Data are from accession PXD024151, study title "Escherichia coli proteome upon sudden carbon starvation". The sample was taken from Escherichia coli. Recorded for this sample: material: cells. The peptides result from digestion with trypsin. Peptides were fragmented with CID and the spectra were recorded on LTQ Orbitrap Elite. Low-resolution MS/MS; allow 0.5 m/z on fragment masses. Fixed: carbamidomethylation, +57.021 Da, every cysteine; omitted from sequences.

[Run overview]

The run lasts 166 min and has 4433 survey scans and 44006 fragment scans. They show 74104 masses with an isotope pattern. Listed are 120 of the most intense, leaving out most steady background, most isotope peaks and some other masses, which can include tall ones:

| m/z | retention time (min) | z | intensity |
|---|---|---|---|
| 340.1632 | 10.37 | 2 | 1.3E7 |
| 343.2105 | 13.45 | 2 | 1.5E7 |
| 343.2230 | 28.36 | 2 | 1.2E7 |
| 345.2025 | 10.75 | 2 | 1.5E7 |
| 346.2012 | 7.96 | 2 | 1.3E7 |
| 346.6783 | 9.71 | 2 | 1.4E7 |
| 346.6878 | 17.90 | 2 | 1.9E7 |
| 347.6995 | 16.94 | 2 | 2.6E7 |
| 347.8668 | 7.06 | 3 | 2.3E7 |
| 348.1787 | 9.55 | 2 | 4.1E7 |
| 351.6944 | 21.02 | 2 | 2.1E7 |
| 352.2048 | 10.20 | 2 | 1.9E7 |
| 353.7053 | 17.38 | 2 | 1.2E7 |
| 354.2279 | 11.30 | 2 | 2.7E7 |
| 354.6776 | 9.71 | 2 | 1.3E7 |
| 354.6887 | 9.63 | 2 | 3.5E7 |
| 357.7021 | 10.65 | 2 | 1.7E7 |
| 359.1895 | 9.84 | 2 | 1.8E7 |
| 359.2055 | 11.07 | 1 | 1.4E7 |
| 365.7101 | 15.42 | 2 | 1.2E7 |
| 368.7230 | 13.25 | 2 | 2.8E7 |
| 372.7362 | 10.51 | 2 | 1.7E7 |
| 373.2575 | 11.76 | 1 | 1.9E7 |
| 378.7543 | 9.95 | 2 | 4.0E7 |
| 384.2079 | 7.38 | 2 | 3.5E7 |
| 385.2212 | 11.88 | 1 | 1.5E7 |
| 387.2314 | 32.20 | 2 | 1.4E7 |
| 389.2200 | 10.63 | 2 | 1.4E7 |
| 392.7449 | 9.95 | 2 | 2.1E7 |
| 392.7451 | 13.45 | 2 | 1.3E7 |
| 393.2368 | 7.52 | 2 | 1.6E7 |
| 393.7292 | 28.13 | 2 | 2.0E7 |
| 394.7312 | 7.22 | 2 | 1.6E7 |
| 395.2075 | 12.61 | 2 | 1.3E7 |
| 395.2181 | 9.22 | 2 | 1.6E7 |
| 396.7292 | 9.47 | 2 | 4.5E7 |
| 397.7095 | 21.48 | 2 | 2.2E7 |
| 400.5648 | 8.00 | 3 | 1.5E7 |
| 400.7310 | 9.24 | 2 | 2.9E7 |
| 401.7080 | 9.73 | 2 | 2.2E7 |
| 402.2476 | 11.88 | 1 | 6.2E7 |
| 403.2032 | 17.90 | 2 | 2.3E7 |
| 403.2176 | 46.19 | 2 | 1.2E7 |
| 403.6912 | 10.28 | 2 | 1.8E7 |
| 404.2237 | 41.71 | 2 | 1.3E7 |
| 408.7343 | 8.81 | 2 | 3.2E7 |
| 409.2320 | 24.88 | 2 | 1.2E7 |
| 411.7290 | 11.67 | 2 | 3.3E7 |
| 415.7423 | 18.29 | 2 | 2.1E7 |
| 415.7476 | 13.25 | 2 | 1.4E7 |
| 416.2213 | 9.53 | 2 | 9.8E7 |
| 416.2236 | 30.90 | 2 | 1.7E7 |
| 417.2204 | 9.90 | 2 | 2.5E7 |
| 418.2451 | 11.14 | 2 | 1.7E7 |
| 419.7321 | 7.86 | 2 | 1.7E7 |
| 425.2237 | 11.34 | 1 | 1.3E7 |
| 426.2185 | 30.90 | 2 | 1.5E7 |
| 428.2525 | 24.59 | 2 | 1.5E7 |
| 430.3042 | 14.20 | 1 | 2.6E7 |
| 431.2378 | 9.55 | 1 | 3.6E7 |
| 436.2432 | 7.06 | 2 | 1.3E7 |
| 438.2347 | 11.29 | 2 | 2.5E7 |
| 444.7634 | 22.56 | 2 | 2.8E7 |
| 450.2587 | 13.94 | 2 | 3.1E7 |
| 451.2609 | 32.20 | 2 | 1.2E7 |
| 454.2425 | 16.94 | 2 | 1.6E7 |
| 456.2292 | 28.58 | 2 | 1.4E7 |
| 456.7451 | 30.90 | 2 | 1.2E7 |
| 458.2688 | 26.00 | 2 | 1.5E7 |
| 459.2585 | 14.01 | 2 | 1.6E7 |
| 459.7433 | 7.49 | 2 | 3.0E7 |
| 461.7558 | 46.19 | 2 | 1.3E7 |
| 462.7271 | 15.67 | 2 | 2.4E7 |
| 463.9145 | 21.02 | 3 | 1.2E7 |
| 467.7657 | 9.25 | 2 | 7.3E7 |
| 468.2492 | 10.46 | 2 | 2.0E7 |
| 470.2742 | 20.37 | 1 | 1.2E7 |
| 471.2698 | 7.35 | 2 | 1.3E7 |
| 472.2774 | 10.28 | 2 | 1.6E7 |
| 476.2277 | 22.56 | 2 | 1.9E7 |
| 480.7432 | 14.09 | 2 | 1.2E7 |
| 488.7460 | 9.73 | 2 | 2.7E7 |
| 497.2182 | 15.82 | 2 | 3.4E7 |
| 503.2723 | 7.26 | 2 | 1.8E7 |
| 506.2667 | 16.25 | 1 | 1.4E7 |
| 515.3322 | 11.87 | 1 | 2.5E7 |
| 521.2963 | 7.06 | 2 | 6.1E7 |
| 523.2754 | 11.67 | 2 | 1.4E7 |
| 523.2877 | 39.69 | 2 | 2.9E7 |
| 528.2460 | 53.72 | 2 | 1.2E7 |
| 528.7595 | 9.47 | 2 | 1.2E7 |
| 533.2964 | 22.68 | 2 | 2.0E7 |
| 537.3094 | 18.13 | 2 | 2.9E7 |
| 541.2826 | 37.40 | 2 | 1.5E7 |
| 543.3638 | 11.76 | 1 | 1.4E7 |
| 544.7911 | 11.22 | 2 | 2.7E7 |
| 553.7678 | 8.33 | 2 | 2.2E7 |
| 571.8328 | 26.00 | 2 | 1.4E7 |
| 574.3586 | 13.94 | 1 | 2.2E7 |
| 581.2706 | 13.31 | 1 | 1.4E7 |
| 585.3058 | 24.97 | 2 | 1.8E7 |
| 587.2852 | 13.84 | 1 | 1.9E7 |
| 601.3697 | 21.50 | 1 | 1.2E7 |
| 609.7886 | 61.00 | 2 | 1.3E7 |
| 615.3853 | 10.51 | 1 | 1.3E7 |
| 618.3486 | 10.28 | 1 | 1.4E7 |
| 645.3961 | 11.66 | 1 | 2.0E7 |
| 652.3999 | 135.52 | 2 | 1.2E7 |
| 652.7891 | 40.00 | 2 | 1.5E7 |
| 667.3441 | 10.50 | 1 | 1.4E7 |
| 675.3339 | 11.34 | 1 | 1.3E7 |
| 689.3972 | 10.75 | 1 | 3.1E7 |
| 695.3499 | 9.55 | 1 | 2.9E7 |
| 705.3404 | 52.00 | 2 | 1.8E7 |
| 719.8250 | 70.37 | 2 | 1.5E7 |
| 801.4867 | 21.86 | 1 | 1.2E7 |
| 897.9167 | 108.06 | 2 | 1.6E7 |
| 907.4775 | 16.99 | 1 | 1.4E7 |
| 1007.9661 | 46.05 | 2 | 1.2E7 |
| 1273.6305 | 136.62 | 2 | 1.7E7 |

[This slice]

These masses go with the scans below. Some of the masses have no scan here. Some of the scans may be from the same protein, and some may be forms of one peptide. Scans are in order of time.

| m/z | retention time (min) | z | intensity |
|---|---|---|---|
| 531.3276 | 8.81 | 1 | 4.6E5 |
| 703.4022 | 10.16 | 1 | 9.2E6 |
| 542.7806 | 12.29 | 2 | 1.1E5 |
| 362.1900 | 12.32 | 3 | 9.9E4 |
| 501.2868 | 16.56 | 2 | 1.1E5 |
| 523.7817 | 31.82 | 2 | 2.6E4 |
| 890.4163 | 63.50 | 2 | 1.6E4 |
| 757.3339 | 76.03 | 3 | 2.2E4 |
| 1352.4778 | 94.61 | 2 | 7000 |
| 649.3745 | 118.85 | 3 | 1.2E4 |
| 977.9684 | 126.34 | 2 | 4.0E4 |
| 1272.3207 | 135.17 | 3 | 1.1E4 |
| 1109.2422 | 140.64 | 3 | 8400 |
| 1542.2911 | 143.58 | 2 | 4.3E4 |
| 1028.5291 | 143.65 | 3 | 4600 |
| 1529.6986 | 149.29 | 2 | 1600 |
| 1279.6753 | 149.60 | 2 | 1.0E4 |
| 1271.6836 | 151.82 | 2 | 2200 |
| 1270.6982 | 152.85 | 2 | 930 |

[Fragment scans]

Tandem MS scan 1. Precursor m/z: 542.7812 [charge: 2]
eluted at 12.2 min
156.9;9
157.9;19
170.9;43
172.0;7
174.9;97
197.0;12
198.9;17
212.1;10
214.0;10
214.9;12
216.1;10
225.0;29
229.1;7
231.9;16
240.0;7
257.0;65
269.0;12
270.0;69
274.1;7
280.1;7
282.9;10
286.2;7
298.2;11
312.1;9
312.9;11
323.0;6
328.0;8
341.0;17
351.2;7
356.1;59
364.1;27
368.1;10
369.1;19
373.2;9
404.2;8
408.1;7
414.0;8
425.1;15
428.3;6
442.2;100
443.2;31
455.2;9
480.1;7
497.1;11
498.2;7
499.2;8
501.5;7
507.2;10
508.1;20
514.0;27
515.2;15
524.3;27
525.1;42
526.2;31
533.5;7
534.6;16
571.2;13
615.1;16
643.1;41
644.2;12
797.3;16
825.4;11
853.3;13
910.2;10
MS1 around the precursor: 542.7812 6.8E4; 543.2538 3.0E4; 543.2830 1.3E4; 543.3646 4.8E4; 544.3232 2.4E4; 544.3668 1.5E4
Interpreted peaks: 174.9 is y1+ +R; 231.9 is y2+ +G; 442.2 is y4+ +PI; 571.2 is y5+ +E; 286.2 is y5++; 364.1 is y6++ +R; 507.2 is y9++ +GND; 514.0 is b5+; 643.1 is b6+ +E; 853.3 is b8+ +PI; 910.2 is b9+ +G; 156.9 is y1-H2O+; 157.9 is y1-NH3+; 214.0 is y2-H2O+; 328.0 is y3-NH3+; 425.1 is y4-NH3+; 225.0 is b3-H2O+; 497.1 is b5-NH3+; 615.1 is a6+; 214.9 is a3+ or y2-NH3+; 443.2 is y4+ M+1; 644.2 is b6+ M+1
Best candidate: AGNDREPIGR (prob. 0.99)
Source protein: Penicillin-binding protein 1B (mrcB, P02919)

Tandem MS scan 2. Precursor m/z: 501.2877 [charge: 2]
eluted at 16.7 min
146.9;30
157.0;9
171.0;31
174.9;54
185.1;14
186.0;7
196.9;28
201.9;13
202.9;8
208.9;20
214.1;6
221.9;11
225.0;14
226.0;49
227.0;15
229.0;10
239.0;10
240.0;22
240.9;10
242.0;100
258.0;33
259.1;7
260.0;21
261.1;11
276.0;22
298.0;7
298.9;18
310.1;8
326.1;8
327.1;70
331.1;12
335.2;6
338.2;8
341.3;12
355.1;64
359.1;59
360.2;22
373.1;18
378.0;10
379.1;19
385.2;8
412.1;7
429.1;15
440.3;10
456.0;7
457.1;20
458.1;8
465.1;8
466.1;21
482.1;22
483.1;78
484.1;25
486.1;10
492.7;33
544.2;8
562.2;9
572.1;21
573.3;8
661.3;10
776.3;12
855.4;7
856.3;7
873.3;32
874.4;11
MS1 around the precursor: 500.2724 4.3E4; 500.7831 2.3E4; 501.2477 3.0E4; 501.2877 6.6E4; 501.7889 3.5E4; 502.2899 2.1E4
Interpreted peaks: 146.9 is y1+ +K; 562.2 is y5+; 661.3 is y6+ +V; 331.1 is y6++; 776.3 is y7+ +D; 873.3 is y8+ +P; 226.0 is b2+ +KP; 341.3 is b3+ +D; 440.3 is b4+ +V; 544.2 is y5-H2O+; 208.9 is b2-NH3+; 412.1 is a4+; 874.4 is y8+ M+1
Best candidate: KPDVSITNK (prob. 0.99)
Source protein: Prophage repressor CohE (cohE, P75974)

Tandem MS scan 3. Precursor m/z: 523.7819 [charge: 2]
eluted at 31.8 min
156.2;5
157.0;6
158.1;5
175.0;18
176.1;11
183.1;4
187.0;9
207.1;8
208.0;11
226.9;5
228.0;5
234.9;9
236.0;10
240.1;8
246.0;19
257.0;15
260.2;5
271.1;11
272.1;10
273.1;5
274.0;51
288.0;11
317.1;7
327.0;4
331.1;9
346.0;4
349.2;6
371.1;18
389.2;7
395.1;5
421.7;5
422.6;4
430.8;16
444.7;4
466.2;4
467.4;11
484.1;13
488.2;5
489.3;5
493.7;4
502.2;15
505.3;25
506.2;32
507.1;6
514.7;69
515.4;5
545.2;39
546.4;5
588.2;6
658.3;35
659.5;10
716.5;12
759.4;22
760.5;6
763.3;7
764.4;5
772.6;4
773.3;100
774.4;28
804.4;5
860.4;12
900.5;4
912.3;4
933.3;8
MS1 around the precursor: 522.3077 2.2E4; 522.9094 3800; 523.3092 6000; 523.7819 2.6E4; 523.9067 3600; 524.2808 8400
Interpreted peaks: 260.2 is y2+ +LK; 317.1 is y3+ +G; 545.2 is y5+ +NN; 658.3 is y6+ +L; 759.4 is y7+ +T; 860.4 is y8+ +T; 430.8 is y8++; 488.2 is y9++ +D; 187.0 is b2+ +AD; 288.0 is b3+ +T; 389.2 is b4+ +T; 502.2 is b5+ +L; 900.5 is b9+; 271.1 is b3-NH3+; 371.1 is b4-H2O+; 484.1 is b5-H2O+; 588.2 is a6+; 514.7 is prec-H2O++; 546.4 is y5+ M+1; 659.5 is y6+ M+1; 760.5 is y7+ M+1
Best candidate: ADTTLNNGLK (prob. 0.99)
Source protein: D-xylose-binding periplasmic protein (xylF, P37387)

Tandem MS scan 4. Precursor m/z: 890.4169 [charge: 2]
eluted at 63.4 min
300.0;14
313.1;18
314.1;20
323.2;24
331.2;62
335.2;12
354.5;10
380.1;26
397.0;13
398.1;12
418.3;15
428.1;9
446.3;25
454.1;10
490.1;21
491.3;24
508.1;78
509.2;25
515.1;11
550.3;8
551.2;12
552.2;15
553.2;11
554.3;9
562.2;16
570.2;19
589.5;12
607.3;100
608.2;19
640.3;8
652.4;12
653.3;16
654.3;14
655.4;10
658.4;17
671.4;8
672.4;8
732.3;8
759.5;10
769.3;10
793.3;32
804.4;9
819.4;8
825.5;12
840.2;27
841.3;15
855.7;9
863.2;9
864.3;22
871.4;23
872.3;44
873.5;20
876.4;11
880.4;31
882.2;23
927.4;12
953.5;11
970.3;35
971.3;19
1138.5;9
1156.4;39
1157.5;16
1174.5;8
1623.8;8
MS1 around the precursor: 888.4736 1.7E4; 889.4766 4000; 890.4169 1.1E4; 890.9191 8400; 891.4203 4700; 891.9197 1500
Interpreted peaks: 331.2 is y2+ +RR; 446.3 is y3+ +D; 323.2 is b3+ +[Gln->pyro-Glu]-QPN; 380.1 is b4+ +G; 508.1 is b5+ +Q; 607.3 is b6+ +V; 793.3 is b7+ +W; 880.4 is b8+ +S; 313.1 is y2-H2O+; 314.1 is y2-NH3+; 490.1 is b5-H2O+; 491.3 is b5-NH3+; 509.2 is b5+ M+1; 608.2 is b6+ M+1
Best candidate: [Gln->pyro-Glu]-QPNGQVWSPQNDDRR (prob. 0.99)
Source protein: Penicillin-binding protein 1B (mrcB, P02919)

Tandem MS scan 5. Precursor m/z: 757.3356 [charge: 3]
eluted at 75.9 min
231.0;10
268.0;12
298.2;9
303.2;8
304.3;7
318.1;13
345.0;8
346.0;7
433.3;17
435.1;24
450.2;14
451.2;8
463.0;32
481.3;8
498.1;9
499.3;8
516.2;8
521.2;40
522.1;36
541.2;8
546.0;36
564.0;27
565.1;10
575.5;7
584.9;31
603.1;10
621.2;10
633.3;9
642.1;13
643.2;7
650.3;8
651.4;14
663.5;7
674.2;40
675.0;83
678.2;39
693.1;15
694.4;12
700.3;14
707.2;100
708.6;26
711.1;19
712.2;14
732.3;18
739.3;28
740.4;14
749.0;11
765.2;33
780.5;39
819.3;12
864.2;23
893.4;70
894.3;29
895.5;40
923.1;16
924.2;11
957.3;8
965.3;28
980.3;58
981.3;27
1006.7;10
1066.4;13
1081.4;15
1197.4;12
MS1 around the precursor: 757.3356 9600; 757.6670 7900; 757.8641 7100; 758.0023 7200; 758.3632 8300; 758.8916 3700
Interpreted peaks: 345.0 is y3+ +VAR; 674.2 is y12++; 450.2 is y12+++; 732.3 is y13++ +D; 780.5 is y14++ +P; 895.5 is y16++ +TE; 318.1 is b3+ +EMG; 481.3 is b4+ +Y
Best candidate: EMGYTEPDPRDDLSGM[Oxidation]DVAR (prob. 0.90)
Source protein: Bifunctional aspartokinase/homoserine dehydrogenase 1 (thrA, P00561)

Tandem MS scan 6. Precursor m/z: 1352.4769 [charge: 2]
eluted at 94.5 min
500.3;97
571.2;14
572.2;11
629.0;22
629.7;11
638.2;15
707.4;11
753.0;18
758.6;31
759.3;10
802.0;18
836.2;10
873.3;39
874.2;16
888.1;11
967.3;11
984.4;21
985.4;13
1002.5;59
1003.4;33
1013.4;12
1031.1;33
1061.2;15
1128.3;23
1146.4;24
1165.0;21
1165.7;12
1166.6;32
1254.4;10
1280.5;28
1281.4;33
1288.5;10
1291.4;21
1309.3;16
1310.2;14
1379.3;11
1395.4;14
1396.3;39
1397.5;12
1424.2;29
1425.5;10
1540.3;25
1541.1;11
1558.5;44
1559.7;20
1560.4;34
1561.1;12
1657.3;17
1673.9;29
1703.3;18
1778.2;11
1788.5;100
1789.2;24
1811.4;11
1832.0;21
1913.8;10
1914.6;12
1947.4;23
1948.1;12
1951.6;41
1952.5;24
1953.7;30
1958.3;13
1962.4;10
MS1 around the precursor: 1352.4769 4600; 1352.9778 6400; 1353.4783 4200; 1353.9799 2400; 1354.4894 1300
Interpreted peaks: 500.3 is y4+; 629.0 is y5+ +E; 758.6 is y6+ +E; 873.3 is y7+ +D; 1002.5 is y8+ +E; 1165.7 is y9+ +Y; 1280.5 is y10+ +D; 1395.4 is y11+ +D; 1558.5 is y12+ +Y; 1788.5 is y14+ +DD; 1951.6 is y15+ +Y; 638.2 is b5+; 753.0 is b6+ +D; 1031.1 is b8+ +YD; 1146.4 is b9+ +D; 1309.3 is b10+ +Y; 984.4 is y8-H2O+; 1013.4 is b8-H2O+; 1128.3 is b9-H2O+; 1291.4 is b10-H2O+; 874.2 is y7+ M+1; 985.4 is y8-H2O+ M+1; 1003.4 is y8+ M+1; 1310.2 is b10+ M+1; 1952.5 is y15+ M+1
Best candidate: YEDDDDYDDYDDYEDEEPMPR (prob. 0.99)
Source protein: Penicillin-binding protein 1B (mrcB, P02919)

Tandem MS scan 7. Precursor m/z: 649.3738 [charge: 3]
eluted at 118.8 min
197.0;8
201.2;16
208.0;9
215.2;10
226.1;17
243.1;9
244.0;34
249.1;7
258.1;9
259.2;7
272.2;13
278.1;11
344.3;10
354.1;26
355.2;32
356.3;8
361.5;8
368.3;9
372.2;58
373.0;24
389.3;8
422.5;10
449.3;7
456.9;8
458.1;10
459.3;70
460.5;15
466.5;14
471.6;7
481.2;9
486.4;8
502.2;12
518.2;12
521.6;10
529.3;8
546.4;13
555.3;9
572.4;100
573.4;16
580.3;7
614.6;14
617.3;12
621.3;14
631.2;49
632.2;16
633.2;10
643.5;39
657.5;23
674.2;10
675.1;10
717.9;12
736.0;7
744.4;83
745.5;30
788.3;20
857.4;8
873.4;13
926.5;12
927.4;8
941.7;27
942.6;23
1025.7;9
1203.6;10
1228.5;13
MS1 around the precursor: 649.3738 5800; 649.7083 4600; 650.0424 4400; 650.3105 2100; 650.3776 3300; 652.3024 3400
Interpreted peaks: 372.2 is y3+ +QPK; 459.3 is y4+ +S; 572.4 is y5+ +L; 643.5 is y6+ +A; 373.0 is y7++ +T; 873.4 is y17++; 201.2 is b2+ +SI; 258.1 is b3+ +G; 529.3 is b6+ +SLA; 657.5 is b7+ +K; 926.5 is b10+ +PAT; 788.3 is b16++; 355.2 is y3-NH3+; 555.3 is y5-NH3+; 744.4 is y7+ or b15++; 356.3 is y3-NH3+ M+1; 573.4 is y5+ M+1; 927.4 is b10+ M+1
Best candidate: SIGSLAKPATYLTALSQPK (prob. 0.99)
Source protein: Penicillin-binding protein 1B (mrcB, P02919)

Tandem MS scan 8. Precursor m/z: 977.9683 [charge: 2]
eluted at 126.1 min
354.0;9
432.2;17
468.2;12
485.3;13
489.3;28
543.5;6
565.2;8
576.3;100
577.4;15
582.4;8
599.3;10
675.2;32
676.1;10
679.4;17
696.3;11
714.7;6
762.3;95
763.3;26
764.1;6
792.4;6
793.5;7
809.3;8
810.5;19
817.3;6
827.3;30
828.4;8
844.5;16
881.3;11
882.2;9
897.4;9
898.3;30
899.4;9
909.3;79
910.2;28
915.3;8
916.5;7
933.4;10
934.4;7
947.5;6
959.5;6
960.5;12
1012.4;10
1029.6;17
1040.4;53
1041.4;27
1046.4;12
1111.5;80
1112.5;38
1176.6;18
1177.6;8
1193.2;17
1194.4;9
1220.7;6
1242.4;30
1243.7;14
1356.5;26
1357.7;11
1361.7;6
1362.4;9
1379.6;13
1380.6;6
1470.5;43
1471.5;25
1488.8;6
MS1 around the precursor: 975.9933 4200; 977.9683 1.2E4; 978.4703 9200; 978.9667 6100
Interpreted peaks: 432.2 is y4+; 489.3 is y5+ +G; 576.3 is y6+ +S; 675.2 is y7+ +V; 762.3 is y8+ +S; 909.3 is y9+ +F; 1040.4 is y10+ +M; 1111.5 is y11+ +A; 1242.4 is y12+ +M; 1356.5 is y13+ +N; 1470.5 is y14+ +N; 792.4 is y15++ +L; 485.3 is b5+; 599.3 is b6+ +N; 844.5 is b8+ +NM; 915.3 is b9+ +A; 1046.4 is b10+ +M; 1379.6 is b13+ +FSV; 354.0 is b4-H2O+; 468.2 is b5-NH3+; 582.4 is b6-NH3+; 696.3 is b7-NH3+; 827.3 is b8-NH3+; 897.4 is b9-H2O+; 898.3 is b9-NH3+; 1176.6 is b11-NH3+; 1361.7 is b13-H2O+; 1362.4 is b13-NH3+; 577.4 is y6+ M+1; 676.1 is y7+ M+1; 763.3 is y8+ M+1; 828.4 is b8-NH3+ M+1; 899.4 is b9-NH3+ M+1; 910.2 is y9+ M+1; 1041.4 is y10+ M+1; 1112.5 is y11+ M+1; 1177.6 is b11-NH3+ M+1; 1357.7 is y13+ M+1; 1380.6 is b13+ M+1; 1471.5 is y14+ M+1
Best candidate: GISNLNNMAMFSVSGPGMK (prob. 0.99)
Source protein: Bifunctional aspartokinase/homoserine dehydrogenase 1 (thrA, P00561)

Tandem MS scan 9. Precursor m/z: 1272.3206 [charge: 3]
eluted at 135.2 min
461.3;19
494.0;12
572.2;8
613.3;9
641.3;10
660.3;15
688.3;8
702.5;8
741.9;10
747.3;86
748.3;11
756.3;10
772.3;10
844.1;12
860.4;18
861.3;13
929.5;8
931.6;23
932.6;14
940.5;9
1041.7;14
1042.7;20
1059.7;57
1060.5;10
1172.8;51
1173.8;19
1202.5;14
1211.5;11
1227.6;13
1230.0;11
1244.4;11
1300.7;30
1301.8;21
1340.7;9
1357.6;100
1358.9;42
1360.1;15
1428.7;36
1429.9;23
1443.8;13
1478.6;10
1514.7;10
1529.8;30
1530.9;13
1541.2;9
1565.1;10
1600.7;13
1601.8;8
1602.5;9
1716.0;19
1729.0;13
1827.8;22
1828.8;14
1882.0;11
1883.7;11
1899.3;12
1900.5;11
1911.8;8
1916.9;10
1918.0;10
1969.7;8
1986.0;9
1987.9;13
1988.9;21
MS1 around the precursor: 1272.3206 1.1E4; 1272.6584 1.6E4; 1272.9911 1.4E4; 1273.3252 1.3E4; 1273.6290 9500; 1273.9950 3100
Interpreted peaks: 461.3 is y5+; 660.3 is y7+ +AQ; 747.3 is y8+ +S; 931.6 is y10+ +AL; 1059.7 is y11+ +Q; 1172.8 is y12+ +I; 1300.7 is y14+ +GA; 1357.6 is y15+ +G; 1428.7 is y16+ +A; 1529.8 is y17+ +T; 1600.7 is y18+ +A; 1716.0 is y19+ +D; 1916.9 is y21+ +SN; 1987.9 is y22+ +A; 688.3 is b6+; 1202.5 is b11+; 1443.8 is b13+ +KI; 1827.8 is b17+; 1986.0 is b19+ +AS; 1230.0 is b24++; 572.2 is y6-NH3+; 1340.7 is y15-NH3+; 772.3 is b7-NH3+; 860.4 is y9+ or b8+; 1041.7 is b20-H2O++ or y11-H2O+; 1478.6 is y31++ or b30++; 748.3 is y8+ M+1; 932.6 is y10+ M+1; 1060.5 is y11+ M+1; 1173.8 is y12+ M+1; 1301.8 is y14+ M+1; 1530.9 is y17+ M+1; 1601.8 is y18+ M+1; 1828.8 is b17+ M+1; 1918.0 is y21+ M+1
Best candidate: IM[Oxidation]ENALTANNNKIDAVVASNDATAGGAIQALSAQGLSGK (prob. 0.99)
Source protein: D-xylose-binding periplasmic protein (xylF, P37387)

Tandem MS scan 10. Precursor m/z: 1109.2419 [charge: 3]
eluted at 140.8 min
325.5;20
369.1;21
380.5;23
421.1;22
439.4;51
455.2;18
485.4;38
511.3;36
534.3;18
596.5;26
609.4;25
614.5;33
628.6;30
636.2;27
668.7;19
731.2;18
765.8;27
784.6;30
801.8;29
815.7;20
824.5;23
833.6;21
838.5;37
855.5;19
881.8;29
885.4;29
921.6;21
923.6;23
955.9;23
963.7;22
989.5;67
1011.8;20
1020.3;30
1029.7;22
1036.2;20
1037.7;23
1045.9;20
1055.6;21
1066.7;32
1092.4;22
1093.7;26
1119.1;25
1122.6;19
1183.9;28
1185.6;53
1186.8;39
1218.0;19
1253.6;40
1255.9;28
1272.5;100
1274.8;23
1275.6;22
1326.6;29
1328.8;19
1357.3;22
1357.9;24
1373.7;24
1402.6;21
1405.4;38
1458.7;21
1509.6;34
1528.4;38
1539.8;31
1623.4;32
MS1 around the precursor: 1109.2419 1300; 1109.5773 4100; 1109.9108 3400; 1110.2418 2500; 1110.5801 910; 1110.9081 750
Interpreted peaks: 833.6 is y7+; 1274.8 is y11+; 1373.7 is y12+ +V; 731.2 is y13++ +S; 1185.6 is y23++; 614.5 is b6+; 784.6 is b8+ +GI; 855.5 is b9+ +A; 1055.6 is b11+ +TV; 1183.9 is b12+ +Q; 963.7 is y18-H2O++; 596.5 is b6-H2O+; 838.5 is b9-NH3+; 1037.7 is b11-H2O+; 1275.6 is y11+ M+1
Best candidate: SALVENGIATVQAGAGVVLDSVPQSEADETRNK (prob. 0.80)
Source protein: Anthranilate synthase component 1 (trpE, P00895), if the peptide is right

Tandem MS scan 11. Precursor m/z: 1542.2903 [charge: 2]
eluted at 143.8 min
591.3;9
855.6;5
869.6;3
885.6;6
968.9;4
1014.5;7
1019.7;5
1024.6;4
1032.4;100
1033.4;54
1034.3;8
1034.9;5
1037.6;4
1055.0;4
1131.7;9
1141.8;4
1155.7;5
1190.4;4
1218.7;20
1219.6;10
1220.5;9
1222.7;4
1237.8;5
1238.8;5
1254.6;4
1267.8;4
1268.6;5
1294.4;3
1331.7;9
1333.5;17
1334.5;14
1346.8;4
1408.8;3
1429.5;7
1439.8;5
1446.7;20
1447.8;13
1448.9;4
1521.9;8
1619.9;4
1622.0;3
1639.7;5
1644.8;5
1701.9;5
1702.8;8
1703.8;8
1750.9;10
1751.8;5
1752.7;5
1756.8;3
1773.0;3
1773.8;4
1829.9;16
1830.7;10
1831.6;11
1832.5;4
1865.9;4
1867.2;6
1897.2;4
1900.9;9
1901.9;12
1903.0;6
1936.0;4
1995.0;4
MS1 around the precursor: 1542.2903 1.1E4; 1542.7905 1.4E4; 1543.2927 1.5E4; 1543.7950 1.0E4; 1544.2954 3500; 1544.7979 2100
Interpreted peaks: 591.3 is y5+; 1032.4 is y9+; 1131.7 is y10+ +V; 1218.7 is y11+ +S; 1333.5 is y12+ +D; 1446.7 is y13+ +L; 1644.8 is y15+ +VV; 1701.9 is y16+ +G; 1773.0 is y17+ +A; 1829.9 is y18+ +G; 1900.9 is y19+ +A; 855.6 is b9+; 1254.6 is b13+; 1439.8 is b16+ +GAG; 1750.9 is b19+ +VVL; 1865.9 is b20+ +D; 1014.5 is y9-H2O+; 1037.6 is b11-H2O+; 1237.8 is b13-NH3+; 1521.9 is b17-NH3+; 1619.9 is b18-H2O+; 1936.0 is b21-NH3+; 1155.7 is a12+; 1033.4 is y9+ M+1; 1219.6 is y11+ M+1; 1334.5 is y12+ M+1; 1447.8 is y13+ M+1; 1751.8 is b19+ M+1; 1773.8 is y17+ M+1; 1901.9 is y19+ M+1
Best candidate: SALVENGIATVQAGAGVVLDSVPQSEADETR (prob. 0.90)
Source protein: Anthranilate synthase component 1 (trpE, P00895)

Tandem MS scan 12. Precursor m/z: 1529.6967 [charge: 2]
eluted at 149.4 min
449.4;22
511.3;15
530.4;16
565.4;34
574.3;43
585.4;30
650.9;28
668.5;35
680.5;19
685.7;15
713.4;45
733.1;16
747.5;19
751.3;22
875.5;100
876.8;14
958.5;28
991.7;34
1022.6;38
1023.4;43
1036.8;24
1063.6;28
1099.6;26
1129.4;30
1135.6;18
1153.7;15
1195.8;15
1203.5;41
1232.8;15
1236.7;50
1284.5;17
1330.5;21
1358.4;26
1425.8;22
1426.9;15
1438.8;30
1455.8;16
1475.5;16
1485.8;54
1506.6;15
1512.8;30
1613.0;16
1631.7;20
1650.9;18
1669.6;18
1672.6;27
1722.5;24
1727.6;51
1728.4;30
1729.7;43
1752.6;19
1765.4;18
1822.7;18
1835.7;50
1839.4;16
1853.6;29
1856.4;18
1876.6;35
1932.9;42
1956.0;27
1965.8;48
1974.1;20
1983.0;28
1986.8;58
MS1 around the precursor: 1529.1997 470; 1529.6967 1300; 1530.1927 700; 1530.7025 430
Interpreted peaks: 747.5 is y7+; 875.5 is y9+ +GA; 1022.6 is y10+ +F; 1135.6 is y11+ +L; 1236.7 is y12+ +T; 1613.0 is y15+ +NDF; 1986.8 is y18+ +MQD; 1485.8 is y26++; 1330.5 is b11+
Best candidate: SNPSPYMFFMQDNDFTLFGASPESSLK as its M+1 isotope (prob. 0.85) or SN[Deamidated]PSPYMFFMQDNDFTLFGASPESSLK (prob. 0.05)
The extra dalton could be deamidation or an isotope peak.
Source protein: Anthranilate synthase component 1 (trpE, P00895)

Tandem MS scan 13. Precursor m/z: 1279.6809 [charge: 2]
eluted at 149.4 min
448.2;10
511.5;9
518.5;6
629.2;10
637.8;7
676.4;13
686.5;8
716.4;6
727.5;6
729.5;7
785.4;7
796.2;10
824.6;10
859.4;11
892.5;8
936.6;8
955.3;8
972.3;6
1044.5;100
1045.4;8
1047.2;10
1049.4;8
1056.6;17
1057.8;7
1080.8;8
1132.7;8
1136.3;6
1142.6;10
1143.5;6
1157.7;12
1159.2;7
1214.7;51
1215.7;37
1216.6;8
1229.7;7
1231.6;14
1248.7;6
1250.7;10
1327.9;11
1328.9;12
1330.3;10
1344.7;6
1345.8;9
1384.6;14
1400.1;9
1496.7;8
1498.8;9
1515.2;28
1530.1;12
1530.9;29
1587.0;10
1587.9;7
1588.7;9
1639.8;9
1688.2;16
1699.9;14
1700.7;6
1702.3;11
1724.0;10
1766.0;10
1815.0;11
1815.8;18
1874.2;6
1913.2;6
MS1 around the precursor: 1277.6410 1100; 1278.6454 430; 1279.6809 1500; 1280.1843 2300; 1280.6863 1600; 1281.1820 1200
Interpreted peaks: 676.4 is y5+; 1044.5 is y9+; 1157.7 is y10+ +L; 1214.7 is y11+ +G; 1327.9 is y12+ +L; 1530.1 is y14+ +MA; 1587.0 is y15+ +G; 1699.9 is y16+ +L; 1913.2 is y18+ +VN; 1056.6 is y20++ +PT; 448.2 is b4+; 859.4 is b8+; 972.3 is b9+ +L; 1231.6 is b12+ +GMA; 1344.7 is b13+ +L; 1047.2 is y20-H2O++; 629.2 is b6-NH3+; 727.5 is b7-H2O+; 1142.6 is b11-H2O+; 1384.6 is b14-NH3+; 1496.7 is b15-H2O+; 1132.7 is a11+; 1045.4 is y9+ M+1; 1215.7 is y11+ M+1; 1587.9 is y15+ M+1; 1700.7 is y16+ M+1
Best candidate: SM[Oxidation]NVPTVNLGMALGLPAVTETWIK (prob. 0.90)
Source protein: Penicillin-binding protein 1B (mrcB, P02919)

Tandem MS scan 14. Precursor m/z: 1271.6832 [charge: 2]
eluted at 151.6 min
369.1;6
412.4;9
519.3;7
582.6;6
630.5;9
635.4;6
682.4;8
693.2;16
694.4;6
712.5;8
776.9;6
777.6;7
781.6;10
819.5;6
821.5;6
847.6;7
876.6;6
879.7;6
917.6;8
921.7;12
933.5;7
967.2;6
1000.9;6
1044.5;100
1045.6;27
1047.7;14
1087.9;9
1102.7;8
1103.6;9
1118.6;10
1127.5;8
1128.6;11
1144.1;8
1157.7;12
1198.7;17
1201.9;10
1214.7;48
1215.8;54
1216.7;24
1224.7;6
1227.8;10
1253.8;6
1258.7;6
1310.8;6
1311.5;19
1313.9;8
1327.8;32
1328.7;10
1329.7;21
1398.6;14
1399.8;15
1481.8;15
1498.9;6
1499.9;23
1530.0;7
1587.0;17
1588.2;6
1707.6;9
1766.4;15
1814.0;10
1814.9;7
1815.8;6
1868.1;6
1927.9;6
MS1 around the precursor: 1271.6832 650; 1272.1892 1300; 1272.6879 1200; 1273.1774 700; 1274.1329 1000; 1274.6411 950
Against scan 13, the neutral mass is about 16.00 Da lighter. Recurring here: that scan's y9+, y10+, y11+, y12+, y14+ and y15+. Moved by the same mass: scan 13's b12+ to 1215.8.
Interpreted peaks: 777.6 is y6+; 876.6 is y7+ +V; 1044.5 is y9+ +PA; 1157.7 is y10+ +L; 1214.7 is y11+ +G; 1327.8 is y12+ +L; 1398.6 is y13+ +A; 1530.0 is y14+ +M; 1587.0 is y15+ +G; 1814.0 is y17+ +NL; 630.5 is b6+; 1215.8 is b12+; 1498.9 is b15+ +LGL; 712.5 is b7-NH3+; 1127.5 is b11-NH3+; 1198.7 is b12-NH3+; 1481.8 is b15-NH3+; 1045.6 is y9+ M+1; 1216.7 is b12+ M+1; 1814.9 is y17+ M+1
Best candidate: SMNVPTVNLGMALGLPAVTETWIK (prob. 0.99)
Source protein: Penicillin-binding protein 1B (mrcB, P02919)

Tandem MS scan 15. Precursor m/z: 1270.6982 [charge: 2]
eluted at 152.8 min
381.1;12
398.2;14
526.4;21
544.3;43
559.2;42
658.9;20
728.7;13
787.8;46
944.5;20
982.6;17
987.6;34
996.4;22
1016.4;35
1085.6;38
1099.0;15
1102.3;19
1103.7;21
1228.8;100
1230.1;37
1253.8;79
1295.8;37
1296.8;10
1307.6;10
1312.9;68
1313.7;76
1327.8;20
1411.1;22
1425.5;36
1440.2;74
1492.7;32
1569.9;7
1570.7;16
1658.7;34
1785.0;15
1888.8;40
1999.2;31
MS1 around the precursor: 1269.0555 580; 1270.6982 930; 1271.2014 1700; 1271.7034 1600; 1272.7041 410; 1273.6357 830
Interpreted peaks: 987.6 is y9+; 1102.3 is y10+ +D; 1312.9 is y12+ +PL; 1569.9 is y15+ +SGL; 1785.0 is y17+ +SQ; 381.1 is b4+; 544.3 is b5+ +Y; 1228.8 is b12+; 398.2 is y3-H2O+; 1085.6 is y10-NH3+; 526.4 is b5-H2O+; 1307.6 is b13-H2O+; 728.7 is y6+ or a7+
Best candidate: [Gln->pyro-Glu]-QLVGYLVSQSGLPLDTSALQAQLR (prob. 0.90)
Source protein: Enterobactin synthase component F (entF, Q8XBV9)

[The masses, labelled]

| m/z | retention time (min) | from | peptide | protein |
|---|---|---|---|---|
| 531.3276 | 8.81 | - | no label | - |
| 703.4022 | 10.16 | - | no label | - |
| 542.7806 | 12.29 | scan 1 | AGNDREPIGR | mrcB |
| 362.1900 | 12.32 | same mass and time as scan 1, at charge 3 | AGNDREPIGR | mrcB |
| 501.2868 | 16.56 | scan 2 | KPDVSITNK | cohE |
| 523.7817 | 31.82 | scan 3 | ADTTLNNGLK | xylF |
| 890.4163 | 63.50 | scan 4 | [Gln->pyro-Glu]-QPNGQVWSPQNDDRR | mrcB |
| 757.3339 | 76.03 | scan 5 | EMGYTEPDPRDDLSGM[Oxidation]DVAR | thrA |
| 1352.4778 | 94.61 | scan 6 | YEDDDDYDDYDDYEDEEPMPR | mrcB |
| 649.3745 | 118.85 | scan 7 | SIGSLAKPATYLTALSQPK | mrcB |
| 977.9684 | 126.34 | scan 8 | GISNLNNMAMFSVSGPGMK | thrA |
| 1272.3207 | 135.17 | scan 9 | IM[Oxidation]ENALTANNNKIDAVVASNDATAGGAIQALSAQGLSGK | xylF |
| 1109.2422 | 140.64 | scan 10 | SALVENGIATVQAGAGVVLDSVPQSEADETRNK (uncertain) | trpE, if the peptide is right |
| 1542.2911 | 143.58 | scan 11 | SALVENGIATVQAGAGVVLDSVPQSEADETR | trpE |
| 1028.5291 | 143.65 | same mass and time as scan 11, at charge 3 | SALVENGIATVQAGAGVVLDSVPQSEADETR | trpE |
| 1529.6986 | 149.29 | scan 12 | SNPSPYMFFMQDNDFTLFGASPESSLK as its M+1 isotope | trpE |
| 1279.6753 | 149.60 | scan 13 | SM[Oxidation]NVPTVNLGMALGLPAVTETWIK | mrcB |
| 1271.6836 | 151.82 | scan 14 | SMNVPTVNLGMALGLPAVTETWIK | mrcB |
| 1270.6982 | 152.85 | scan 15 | [Gln->pyro-Glu]-QLVGYLVSQSGLPLDTSALQAQLR | entF |

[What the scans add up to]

- Scans 1, 4, 6, 7, 13 and 14: 5 peptides of Penicillin-binding protein 1B (mrcB, P02919). These scans cover residues 2-11, 28-48, 507-525, 542-556 and 572-595 of its 844 residues.
- Scans 3 and 9: 2 peptides of D-xylose-binding periplasmic protein (xylF, P37387). These scans cover residues 200-238 and 289-298 of its 330 residues.
- Scans 5 and 8: 2 peptides of Bifunctional aspartokinase/homoserine dehydrogenase 1 (thrA, P00561). These scans cover residues 308-326 and 662-681 of its 820 residues.
- Scans 11 and 12: 2 peptides of Anthranilate synthase component 1 (trpE, P00895). These scans cover residues 287-313 and 470-500 of its 520 residues. Scan 10 may belong here too.